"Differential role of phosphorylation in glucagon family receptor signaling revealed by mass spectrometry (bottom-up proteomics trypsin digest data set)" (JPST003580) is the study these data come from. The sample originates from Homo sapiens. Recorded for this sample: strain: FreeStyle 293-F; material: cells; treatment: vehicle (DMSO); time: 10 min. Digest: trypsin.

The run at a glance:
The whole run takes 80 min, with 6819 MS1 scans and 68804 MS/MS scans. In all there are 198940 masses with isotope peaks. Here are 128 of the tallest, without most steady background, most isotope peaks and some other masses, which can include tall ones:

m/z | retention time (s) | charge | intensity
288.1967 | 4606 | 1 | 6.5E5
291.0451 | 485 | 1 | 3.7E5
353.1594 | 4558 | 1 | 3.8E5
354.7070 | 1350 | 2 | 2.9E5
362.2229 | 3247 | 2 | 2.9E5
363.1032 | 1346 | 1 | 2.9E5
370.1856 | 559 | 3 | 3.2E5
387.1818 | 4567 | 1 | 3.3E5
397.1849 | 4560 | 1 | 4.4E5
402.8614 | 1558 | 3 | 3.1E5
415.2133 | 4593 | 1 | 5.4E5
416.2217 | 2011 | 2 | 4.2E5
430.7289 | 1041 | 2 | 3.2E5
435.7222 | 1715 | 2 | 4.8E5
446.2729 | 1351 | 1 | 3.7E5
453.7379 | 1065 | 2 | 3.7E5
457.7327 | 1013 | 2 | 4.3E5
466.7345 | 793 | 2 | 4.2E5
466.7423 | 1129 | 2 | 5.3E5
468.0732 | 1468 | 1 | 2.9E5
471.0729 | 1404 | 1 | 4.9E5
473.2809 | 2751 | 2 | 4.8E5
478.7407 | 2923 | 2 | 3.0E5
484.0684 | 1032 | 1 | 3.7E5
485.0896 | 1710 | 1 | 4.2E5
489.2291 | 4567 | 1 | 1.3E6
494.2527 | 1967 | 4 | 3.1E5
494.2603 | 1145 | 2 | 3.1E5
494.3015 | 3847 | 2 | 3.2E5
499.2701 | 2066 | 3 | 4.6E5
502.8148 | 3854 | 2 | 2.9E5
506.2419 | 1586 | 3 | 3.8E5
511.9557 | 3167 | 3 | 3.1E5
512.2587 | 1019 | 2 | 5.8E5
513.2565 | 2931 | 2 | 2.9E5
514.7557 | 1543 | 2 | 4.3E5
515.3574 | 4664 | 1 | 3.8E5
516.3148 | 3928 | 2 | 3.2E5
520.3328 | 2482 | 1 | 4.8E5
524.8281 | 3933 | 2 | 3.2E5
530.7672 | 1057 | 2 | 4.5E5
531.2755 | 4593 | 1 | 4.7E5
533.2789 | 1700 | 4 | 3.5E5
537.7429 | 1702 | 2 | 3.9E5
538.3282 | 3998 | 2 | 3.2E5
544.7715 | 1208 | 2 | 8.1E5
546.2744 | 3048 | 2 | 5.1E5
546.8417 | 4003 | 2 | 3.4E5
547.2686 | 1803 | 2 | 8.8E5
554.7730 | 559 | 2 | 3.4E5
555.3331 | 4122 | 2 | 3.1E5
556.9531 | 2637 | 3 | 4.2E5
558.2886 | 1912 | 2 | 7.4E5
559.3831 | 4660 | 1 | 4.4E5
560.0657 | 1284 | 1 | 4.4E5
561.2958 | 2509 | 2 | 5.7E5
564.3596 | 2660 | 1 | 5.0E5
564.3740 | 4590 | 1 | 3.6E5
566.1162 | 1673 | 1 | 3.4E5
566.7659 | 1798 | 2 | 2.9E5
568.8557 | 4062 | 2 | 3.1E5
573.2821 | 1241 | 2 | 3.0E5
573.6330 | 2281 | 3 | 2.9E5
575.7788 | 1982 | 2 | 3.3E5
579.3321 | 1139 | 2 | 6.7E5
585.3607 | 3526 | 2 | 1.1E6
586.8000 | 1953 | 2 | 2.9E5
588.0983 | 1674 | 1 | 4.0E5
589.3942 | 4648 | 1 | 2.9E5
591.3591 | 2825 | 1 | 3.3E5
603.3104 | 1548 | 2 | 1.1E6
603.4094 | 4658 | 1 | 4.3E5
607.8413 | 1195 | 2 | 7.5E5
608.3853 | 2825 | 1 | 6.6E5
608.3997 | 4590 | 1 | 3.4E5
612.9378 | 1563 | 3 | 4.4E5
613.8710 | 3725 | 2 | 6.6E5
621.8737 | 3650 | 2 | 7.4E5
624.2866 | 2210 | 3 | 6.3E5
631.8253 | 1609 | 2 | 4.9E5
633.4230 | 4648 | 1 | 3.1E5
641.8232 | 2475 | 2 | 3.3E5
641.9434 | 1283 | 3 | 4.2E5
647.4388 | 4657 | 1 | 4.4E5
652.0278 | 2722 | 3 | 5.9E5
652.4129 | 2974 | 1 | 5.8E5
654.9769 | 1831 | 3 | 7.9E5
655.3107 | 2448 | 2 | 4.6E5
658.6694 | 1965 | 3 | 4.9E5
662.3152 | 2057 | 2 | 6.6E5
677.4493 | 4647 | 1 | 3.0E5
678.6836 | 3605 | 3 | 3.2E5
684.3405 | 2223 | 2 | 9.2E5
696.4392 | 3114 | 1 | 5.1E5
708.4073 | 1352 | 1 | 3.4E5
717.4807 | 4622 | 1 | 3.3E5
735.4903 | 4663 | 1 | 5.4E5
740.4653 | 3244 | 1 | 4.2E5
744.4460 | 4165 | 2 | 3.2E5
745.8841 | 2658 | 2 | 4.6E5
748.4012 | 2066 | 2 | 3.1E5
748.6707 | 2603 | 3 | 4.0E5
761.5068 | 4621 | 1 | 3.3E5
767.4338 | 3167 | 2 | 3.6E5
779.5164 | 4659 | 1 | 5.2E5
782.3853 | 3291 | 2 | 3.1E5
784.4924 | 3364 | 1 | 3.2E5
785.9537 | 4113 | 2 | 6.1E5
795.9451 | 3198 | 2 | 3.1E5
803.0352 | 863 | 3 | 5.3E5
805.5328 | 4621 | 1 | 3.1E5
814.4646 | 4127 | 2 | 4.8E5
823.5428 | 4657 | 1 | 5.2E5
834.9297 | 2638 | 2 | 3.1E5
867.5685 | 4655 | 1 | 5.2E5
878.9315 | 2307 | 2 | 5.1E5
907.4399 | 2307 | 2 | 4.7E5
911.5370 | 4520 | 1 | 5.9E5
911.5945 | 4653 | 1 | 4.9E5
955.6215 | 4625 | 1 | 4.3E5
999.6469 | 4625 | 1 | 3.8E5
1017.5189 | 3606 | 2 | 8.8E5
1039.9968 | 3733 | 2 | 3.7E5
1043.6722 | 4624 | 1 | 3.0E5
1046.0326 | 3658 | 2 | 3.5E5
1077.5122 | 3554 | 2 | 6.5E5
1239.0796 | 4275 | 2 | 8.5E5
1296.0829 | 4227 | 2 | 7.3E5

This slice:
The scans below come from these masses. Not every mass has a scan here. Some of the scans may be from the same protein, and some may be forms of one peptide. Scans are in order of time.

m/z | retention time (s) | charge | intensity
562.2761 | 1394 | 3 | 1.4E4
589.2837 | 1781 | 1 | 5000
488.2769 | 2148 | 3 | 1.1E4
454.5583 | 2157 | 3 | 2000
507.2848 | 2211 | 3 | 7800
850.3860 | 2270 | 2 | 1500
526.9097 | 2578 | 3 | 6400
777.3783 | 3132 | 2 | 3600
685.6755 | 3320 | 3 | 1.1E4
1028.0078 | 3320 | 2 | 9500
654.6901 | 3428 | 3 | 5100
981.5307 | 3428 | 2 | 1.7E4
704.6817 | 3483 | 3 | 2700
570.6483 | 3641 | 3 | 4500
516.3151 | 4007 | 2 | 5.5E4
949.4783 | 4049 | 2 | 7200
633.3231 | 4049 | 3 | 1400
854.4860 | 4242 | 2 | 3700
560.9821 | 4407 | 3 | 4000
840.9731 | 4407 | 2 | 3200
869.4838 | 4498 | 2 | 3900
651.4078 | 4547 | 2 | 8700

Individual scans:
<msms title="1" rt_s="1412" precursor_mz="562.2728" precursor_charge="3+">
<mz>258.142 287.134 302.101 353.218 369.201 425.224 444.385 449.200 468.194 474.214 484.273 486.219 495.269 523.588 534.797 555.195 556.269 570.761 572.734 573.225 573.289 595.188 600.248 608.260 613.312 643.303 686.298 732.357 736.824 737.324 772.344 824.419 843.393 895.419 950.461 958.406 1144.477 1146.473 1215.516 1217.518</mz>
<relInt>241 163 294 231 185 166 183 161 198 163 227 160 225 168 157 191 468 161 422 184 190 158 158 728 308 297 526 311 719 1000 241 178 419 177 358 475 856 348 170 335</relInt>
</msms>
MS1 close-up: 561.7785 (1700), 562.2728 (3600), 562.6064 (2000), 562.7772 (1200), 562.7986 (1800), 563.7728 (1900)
Candidate: VLTGVAGEDAEC(+57.02)H(+57.02)AAK
Probability: 70%
Source protein: Importin-7 (IPO7, O95373), if the peptide is right
Assigned peaks: [(737.324, "y14++ M+1"), (1144.477, "y10"), (608.260, "y11++"), (736.824, "y14++"), (686.298, "y13++"), (958.406, "y8"), (556.269, "prec-H2O+++"), (572.734, "y10++"), (843.393, "y7"), (643.303, "y5"), (302.101, "internal GED"), (772.344, "y6"), (353.218, "b4-H2O"), (824.419, "b9-H2O"), (1215.516, "y11")]

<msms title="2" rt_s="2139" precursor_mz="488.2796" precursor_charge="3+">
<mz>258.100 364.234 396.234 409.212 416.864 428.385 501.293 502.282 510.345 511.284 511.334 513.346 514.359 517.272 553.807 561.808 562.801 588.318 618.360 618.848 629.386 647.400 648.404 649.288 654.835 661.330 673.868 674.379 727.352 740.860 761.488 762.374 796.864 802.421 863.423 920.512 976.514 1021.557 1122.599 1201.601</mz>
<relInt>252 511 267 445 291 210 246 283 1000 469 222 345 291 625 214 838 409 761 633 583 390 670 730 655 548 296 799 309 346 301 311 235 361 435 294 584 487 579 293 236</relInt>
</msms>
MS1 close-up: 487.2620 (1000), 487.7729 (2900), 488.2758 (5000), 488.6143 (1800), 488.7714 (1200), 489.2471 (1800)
Candidate: VQLTTC(+57.02)IHHIIK
Probability: 99%
Source protein: Importin-7 (IPO7, O95373)
Assigned peaks: [(510.345, "y4"), (561.808, "y9++"), (673.868, "y11-NH3++"), (647.400, "y5"), (618.360, "y10++"), (920.512, "y7"), (1021.557, "y8"), (364.234, "internal HII"), (511.284, "y8++"), (1122.599, "y9"), (502.282, "y8-H2O++"), (501.293, "internal IHHI")]

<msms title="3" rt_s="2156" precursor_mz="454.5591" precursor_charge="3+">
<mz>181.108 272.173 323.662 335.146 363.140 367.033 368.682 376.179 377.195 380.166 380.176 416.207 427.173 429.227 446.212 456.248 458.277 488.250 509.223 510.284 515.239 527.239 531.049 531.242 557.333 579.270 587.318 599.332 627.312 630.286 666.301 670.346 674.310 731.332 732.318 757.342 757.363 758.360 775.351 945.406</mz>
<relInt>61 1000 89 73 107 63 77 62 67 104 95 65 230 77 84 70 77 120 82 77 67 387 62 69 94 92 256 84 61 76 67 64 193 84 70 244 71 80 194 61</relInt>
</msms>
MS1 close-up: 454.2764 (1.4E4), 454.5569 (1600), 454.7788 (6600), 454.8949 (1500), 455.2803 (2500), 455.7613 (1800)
Candidate: (+57.02)-ANHFFTVTDPR
Probability: 55%
Also possible: ANH(+57.02)FFTVTDPR (15%)
Localization is not certain.
Source protein: Sideroflexin-1 (SFXN1, Q9H9B4), if the peptide is right
Assigned peaks (first sequence): [(272.173, "y2"), (527.239, "b4"), (587.318, "y5"), (757.342, "b6-H2O"), (775.351, "b6"), (674.310, "b5"), (488.250, "y4"), (363.140, "b3-NH3"), (380.166, "b3"), (509.223, "b4-H2O"), (670.346, "y6-H2O")]

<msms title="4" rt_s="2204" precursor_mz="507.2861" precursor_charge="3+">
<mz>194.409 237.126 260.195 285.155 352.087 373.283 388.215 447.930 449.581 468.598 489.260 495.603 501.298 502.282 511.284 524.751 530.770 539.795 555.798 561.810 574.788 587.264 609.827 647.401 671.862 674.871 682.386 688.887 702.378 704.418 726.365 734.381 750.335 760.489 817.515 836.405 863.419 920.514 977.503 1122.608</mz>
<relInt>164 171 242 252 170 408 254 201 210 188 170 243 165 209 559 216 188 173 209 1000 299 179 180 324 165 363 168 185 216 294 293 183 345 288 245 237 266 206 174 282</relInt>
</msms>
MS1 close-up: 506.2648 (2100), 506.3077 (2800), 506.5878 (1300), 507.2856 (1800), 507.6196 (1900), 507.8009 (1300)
Candidate: unknown

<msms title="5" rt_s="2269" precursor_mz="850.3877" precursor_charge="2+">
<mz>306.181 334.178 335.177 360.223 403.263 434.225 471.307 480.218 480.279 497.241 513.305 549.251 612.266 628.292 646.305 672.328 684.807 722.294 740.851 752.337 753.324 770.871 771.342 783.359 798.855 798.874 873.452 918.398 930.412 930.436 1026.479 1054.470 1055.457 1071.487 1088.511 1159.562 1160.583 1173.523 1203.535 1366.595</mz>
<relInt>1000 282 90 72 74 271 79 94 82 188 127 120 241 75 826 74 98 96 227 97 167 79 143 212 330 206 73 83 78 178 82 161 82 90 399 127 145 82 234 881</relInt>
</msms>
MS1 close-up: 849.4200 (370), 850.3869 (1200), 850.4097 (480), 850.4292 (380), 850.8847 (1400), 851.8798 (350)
Candidate: (+57.02)-YIYDSAFHPDTGEK
Probability: 70%
Source protein: Sideroflexin-1 (SFXN1, Q9H9B4), if the peptide is right
Assigned peaks: [(306.181, "a2"), (1366.595, "y12"), (646.305, "y6"), (1088.511, "y10"), (334.178, "b2"), (434.225, "y4"), (612.266, "b4"), (1203.535, "y11"), (783.359, "y7"), (497.241, "b3"), (930.436, "y8"), (1054.470, "b8"), (549.251, "y5"), (752.337, "b6-H2O"), (1071.487, "y10-NH3"), (628.292, "y6-H2O")]

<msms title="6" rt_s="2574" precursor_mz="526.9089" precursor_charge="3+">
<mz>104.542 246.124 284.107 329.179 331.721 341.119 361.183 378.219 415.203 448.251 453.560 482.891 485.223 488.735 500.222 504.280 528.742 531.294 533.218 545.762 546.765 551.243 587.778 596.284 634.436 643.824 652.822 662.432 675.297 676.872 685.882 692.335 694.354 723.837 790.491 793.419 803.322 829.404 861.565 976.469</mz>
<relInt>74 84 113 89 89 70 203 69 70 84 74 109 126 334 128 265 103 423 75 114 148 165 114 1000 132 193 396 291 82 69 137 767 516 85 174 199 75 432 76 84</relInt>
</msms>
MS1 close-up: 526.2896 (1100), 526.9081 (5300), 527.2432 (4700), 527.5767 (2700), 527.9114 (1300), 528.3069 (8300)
Candidate: NC(+57.02)LTNFHGMDLTR
Probability: 99%
Source protein: Small ribosomal subunit protein eS1 (RPS3A, P61247)
Assigned peaks: [(596.284, "y10++"), (692.335, "y6"), (829.404, "y7"), (652.822, "y11++"), (488.735, "y8++"), (504.280, "y4"), (643.824, "y11-H2O++"), (500.222, "internal TNFH"), (545.762, "y9++"), (587.778, "y10-NH3++"), (723.837, "y12-H2O++"), (976.469, "y8"), (415.203, "y7++")]

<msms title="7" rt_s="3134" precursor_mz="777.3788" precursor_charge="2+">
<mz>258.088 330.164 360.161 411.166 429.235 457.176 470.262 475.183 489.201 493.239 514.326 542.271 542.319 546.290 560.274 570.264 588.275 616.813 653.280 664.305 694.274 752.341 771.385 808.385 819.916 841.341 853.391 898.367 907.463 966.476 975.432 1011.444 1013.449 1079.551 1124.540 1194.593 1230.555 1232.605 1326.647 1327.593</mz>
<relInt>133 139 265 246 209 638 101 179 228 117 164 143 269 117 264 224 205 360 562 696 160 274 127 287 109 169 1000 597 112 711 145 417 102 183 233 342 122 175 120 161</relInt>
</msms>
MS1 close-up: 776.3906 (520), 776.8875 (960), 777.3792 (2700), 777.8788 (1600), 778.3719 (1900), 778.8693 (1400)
Candidate: EVMDLITVC(+57.02)C(+57.02)VSK
Probability: 99%
Source protein: Exportin-5 (XPO5, Q9HAV4)
Assigned peaks: [(853.391, "y7"), (966.476, "y8"), (457.176, "b4-H2O"), (653.280, "y5"), (1194.593, "y10"), (752.341, "y6"), (360.161, "b3"), (560.274, "a5"), (570.264, "b5-H2O"), (588.275, "b5"), (1079.551, "y9"), (475.183, "b4"), (493.239, "y4")]
Likely interfering peptide: ITDVIIGFQAC(+57.02)C(+57.02)R, charge 2, m/z 776.89; its peaks: b3 330.164, b4 429.235, b5 542.319, y5 694.274, y6 841.341, y7 898.367, y8 1011.444, y9 1124.540

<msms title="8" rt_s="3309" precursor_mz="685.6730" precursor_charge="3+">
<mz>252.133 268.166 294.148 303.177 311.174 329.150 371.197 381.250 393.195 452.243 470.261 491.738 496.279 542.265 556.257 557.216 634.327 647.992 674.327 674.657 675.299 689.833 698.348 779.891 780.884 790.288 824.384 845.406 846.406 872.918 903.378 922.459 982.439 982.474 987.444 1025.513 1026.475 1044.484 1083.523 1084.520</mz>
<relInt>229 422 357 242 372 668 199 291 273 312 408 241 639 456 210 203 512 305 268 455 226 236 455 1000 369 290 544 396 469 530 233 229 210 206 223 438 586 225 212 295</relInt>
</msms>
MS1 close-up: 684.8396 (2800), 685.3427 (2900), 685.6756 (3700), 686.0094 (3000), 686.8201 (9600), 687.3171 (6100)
Candidate: NPVWYQALTHGLNEEQR
Probability: 99%
Source protein: Importin-7 (IPO7, O95373)
Assigned peaks: [(779.891, "y13++"), (329.150, "y5-H2O++"), (872.918, "y14++"), (634.327, "b11++"), (542.265, "y9++"), (698.348, "y12++"), (845.406, "y7"), (311.174, "b3"), (294.148, "b3-NH3"), (674.327, "internal PVWYQ"), (303.177, "y2"), (491.738, "y8++"), (689.833, "y12-NH3++"), (922.459, "y15++"), (675.299, "y5"), (1083.523, "y9"), (982.474, "y8")]

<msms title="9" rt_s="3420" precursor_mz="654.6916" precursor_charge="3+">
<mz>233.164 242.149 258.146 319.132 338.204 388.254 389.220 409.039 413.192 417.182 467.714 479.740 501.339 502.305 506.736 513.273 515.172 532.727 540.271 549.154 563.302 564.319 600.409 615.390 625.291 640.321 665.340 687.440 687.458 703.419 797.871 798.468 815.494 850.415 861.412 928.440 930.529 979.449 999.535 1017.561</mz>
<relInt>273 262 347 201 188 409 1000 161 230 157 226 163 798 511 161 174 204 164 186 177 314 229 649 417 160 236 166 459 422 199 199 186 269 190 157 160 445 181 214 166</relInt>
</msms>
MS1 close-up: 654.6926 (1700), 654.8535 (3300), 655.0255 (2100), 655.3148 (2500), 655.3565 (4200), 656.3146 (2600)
Candidate: FIQLLSDQSDQSVLIQK
Probability: 99%
Source protein: Importin-7 (IPO7, O95373)
Assigned peaks: [(389.220, "b3"), (501.339, "y4"), (600.409, "y5"), (502.305, "b4"), (687.440, "y6"), (930.529, "y8"), (615.390, "b5"), (388.254, "y3"), (258.146, "y2-NH3"), (233.164, "a2"), (815.494, "y7"), (242.149, "internal IQ"), (999.535, "y9-H2O"), (798.468, "y7-NH3"), (665.340, "y12-H2O++"), (1017.561, "y9")]

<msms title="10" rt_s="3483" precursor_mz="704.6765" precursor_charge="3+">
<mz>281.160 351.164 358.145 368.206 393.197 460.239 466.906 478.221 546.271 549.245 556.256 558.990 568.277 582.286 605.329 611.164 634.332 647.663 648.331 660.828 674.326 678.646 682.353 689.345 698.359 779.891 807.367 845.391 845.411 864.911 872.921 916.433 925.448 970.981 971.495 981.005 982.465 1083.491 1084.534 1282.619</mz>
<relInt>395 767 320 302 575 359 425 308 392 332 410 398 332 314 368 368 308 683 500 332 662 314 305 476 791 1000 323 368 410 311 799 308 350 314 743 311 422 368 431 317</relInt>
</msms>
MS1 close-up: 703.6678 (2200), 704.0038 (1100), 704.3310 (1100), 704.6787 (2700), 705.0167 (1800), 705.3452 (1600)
Against scan 8, this peptide measures about 57.01 Da heavier. The peaks in common include scan 8's y7, y8, y12++, y13++ and y14++.
Candidate: (+57.02)-NPVWYQALTHGLNEEQR
Probability: 75%
Source protein: Importin-7 (IPO7, O95373), if the peptide is right
Assigned peaks: [(779.891, "y13++"), (872.921, "y14++"), (698.359, "y12++"), (351.164, "b3-NH3"), (647.663, "y16+++"), (674.326, "internal PVWYQ"), (689.345, "y12-H2O++"), (982.465, "y8"), (845.411, "y7"), (546.271, "internal PVWY"), (845.391, "b6"), (549.245, "internal WYQA"), (582.286, "y14+++"), (970.981, "y16++"), (634.332, "y11++"), (916.433, "b7")]

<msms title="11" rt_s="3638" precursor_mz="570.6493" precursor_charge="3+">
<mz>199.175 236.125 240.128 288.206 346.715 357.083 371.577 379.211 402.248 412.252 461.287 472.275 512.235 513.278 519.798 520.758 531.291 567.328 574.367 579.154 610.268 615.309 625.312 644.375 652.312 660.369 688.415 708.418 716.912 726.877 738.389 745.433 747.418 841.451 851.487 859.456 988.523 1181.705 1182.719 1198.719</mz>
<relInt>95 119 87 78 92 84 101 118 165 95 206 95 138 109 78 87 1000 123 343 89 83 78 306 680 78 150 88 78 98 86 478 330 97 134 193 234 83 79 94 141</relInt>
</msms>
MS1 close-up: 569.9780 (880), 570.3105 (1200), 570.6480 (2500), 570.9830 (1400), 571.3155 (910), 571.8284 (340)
Candidate: YNPHLLLNTLENLR
Probability: 99%
Source protein: Importin-7 (IPO7, O95373)
Assigned peaks: [(531.291, "y4"), (644.375, "y5"), (738.389, "b6"), (745.433, "y6"), (625.312, "b5"), (859.456, "y7"), (461.287, "internal PHLL"), (851.487, "b7"), (402.248, "y3"), (1198.719, "y10"), (512.235, "b4"), (841.451, "y7-H2O"), (513.278, "y4-H2O"), (716.912, "y12++"), (688.415, "internal PHLLLN"), (1181.705, "y10-NH3"), (288.206, "y2")]

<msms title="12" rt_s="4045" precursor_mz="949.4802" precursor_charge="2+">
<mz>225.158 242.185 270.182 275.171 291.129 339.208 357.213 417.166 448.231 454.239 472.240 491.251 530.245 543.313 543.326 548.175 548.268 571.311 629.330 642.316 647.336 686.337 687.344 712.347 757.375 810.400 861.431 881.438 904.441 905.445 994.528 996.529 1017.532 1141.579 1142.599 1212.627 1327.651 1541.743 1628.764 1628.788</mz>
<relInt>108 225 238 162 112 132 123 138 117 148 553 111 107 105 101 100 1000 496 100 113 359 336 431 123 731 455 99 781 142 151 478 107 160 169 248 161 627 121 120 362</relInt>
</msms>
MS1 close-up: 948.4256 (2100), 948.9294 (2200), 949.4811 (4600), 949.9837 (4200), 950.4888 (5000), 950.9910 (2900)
Candidate: (+57.02)-VLSDVDAFIAYVGTDQK
Probability: 75%
Source protein: Exportin-5 (XPO5, Q9HAV4), if the peptide is right
Assigned peaks: [(548.268, "y5"), (881.438, "y8"), (757.375, "b7"), (1327.651, "y12"), (472.240, "b4"), (571.311, "b5"), (994.528, "y9"), (810.400, "y7"), (1628.788, "y15"), (647.336, "y6"), (686.337, "b6"), (270.182, "b2"), (242.185, "a2"), (1141.579, "y10"), (275.171, "y2"), (1212.627, "y11"), (1017.532, "b9"), (905.445, "b8 M+1"), (904.441, "b8"), (339.208, "b3-H2O"), (357.213, "b3"), (1541.743, "y14"), (491.251, "y4"), (543.313, "a5"), (629.330, "y6-H2O")]

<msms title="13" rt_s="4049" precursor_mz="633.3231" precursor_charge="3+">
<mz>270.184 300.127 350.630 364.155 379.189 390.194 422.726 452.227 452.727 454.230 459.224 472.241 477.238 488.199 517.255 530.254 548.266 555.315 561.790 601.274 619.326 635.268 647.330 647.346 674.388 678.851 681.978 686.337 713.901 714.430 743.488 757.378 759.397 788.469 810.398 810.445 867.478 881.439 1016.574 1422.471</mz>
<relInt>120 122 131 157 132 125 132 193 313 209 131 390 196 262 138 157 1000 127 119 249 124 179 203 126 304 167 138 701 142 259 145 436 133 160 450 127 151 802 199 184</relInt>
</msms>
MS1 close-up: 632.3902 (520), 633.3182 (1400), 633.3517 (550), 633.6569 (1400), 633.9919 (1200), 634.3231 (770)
Candidate: (+57.02)-VLSDVDAFIAYVGTDQK
Probability: 75%
Source protein: Exportin-5 (XPO5, Q9HAV4), if the peptide is right
Assigned peaks: [(548.266, "y5"), (881.439, "y8"), (686.337, "b6"), (810.398, "y7"), (757.378, "b7"), (472.241, "b4"), (454.230, "b4-H2O"), (647.330, "y6"), (530.254, "y5-H2O"), (390.194, "y3"), (270.184, "b2")]

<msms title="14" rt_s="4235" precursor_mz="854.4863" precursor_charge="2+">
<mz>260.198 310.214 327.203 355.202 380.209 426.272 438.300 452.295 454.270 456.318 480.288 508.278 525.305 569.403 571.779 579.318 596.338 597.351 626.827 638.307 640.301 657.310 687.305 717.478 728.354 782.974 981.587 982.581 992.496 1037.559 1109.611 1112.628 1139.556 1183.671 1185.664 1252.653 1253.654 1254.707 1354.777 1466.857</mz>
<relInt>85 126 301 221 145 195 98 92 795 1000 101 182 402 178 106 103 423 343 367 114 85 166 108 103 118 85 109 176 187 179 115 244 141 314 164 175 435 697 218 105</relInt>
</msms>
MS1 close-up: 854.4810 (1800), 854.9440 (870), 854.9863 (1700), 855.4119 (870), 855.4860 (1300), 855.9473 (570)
Candidate: (+57.02)-SPLVAAMQHFLPVLK
Probability: 70%
Source protein: Importin-7 (IPO7, O95373), if the peptide is right
Assigned peaks: [(456.318, "y4"), (454.270, "b4"), (1254.707, "y11"), (596.338, "b6"), (525.305, "b5"), (626.827, "b11++"), (1183.671, "y10"), (327.203, "a3"), (1112.628, "y9"), (355.202, "b3"), (426.272, "a4"), (992.496, "b9"), (569.403, "y5"), (1252.653, "b11"), (1139.556, "b10"), (310.214, "internal PLV"), (981.587, "y8"), (1466.857, "y13"), (260.198, "y2")]

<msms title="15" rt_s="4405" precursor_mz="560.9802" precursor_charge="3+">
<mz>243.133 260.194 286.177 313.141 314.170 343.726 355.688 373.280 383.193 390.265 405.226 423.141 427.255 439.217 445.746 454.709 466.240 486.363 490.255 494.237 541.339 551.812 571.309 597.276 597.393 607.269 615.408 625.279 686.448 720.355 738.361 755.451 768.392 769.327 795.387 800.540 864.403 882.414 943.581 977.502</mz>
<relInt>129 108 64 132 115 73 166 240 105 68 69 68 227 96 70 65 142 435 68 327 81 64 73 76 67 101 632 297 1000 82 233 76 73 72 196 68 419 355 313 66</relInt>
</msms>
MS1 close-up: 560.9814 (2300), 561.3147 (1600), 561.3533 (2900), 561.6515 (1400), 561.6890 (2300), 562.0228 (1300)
Candidate: DGALHMIGSLAEILLK
Probability: 99%
Source protein: Importin-7 (IPO7, O95373)
Assigned peaks: [(686.448, "y6"), (615.408, "y5"), (486.363, "y4"), (864.403, "b9-H2O"), (882.414, "b9"), (494.237, "b5"), (943.581, "y9"), (625.279, "b6"), (373.280, "y3"), (738.361, "b7"), (427.255, "internal LAEI"), (795.387, "b8"), (466.240, "a5"), (313.141, "b6++"), (243.133, "internal EI"), (314.170, "internal LAE"), (260.194, "y2"), (607.269, "b6-H2O"), (720.355, "b7-H2O"), (343.726, "y6++"), (597.393, "y5-H2O"), (977.502, "b10-H2O")]

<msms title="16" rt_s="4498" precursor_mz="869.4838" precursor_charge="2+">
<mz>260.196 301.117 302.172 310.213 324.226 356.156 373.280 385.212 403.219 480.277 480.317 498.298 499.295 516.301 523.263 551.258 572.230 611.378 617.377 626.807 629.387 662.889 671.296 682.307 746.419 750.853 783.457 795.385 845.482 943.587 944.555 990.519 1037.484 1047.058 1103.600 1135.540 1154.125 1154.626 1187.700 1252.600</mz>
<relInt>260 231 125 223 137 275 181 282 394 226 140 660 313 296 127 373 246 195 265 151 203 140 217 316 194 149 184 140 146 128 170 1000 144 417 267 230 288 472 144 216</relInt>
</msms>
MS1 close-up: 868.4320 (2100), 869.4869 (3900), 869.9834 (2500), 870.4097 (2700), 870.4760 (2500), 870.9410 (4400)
Against scan 15, this peptide measures about 57.03 Da heavier. The peaks in common include scan 15's y2, y3 and y9. Moved by the same mass: scan 15's b5 to 551.258, b6 to 682.307, b7 to 795.385.
Candidate: (+57.02)-DGALHMIGSLAEILLK
Probability: 60%
Also possible: D(+57.02)GALHMIGSLAEILLK (10%)
Localization is not certain.
Source protein: Importin-7 (IPO7, O95373), if the peptide is right
Assigned peaks (first sequence): [(551.258, "b5"), (682.307, "b6"), (260.196, "y2"), (301.117, "b3"), (1252.600, "b12"), (783.457, "y15++"), (373.280, "y3"), (626.807, "b12++"), (1187.700, "y11"), (795.385, "b7"), (662.889, "y12++"), (943.587, "y9"), (523.263, "a5")]

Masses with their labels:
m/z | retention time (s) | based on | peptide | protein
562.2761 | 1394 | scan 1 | VLTGVAGEDAEC(+57.02)H(+57.02)AAK (uncertain) | IPO7, if the peptide is right
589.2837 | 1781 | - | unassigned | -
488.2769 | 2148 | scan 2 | VQLTTC(+57.02)IHHIIK | IPO7
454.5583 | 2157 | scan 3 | (+57.02)-ANHFFTVTDPR (uncertain) | SFXN1, if the peptide is right
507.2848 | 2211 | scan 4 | unassigned | -
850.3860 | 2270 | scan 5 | (+57.02)-YIYDSAFHPDTGEK (uncertain) | SFXN1, if the peptide is right
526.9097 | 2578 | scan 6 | NC(+57.02)LTNFHGMDLTR | RPS3A
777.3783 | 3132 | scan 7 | EVMDLITVC(+57.02)C(+57.02)VSK | XPO5
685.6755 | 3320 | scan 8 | NPVWYQALTHGLNEEQR | IPO7
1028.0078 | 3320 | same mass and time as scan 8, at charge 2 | NPVWYQALTHGLNEEQR | IPO7
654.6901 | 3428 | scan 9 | FIQLLSDQSDQSVLIQK | IPO7
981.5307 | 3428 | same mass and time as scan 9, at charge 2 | FIQLLSDQSDQSVLIQK | IPO7
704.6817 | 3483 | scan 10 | (+57.02)-NPVWYQALTHGLNEEQR (uncertain) | IPO7, if the peptide is right
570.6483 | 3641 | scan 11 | YNPHLLLNTLENLR | IPO7
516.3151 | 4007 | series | probably a PEG-type polymer or detergent, in a series 44.026 Da apart in neutral mass | -
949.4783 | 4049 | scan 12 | (+57.02)-VLSDVDAFIAYVGTDQK (uncertain) | XPO5, if the peptide is right
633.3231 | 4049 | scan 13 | (+57.02)-VLSDVDAFIAYVGTDQK (uncertain) | XPO5, if the peptide is right
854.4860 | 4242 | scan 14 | (+57.02)-SPLVAAMQHFLPVLK (uncertain) | IPO7, if the peptide is right
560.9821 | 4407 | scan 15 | DGALHMIGSLAEILLK | IPO7
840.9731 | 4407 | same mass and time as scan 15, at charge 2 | DGALHMIGSLAEILLK | IPO7
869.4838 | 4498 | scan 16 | (+57.02)-DGALHMIGSLAEILLK (uncertain) | IPO7, if the peptide is right
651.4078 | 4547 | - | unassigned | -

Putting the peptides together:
- Scans 2, 8, 9, 11 and 15: 5 peptides of Importin-7 (IPO7, O95373). These scans cover residues 108-119, 185-201, 430-445, 792-805 and 973-989 of its 1038 residues. Scans 1, 10, 14 and 16 may belong here too.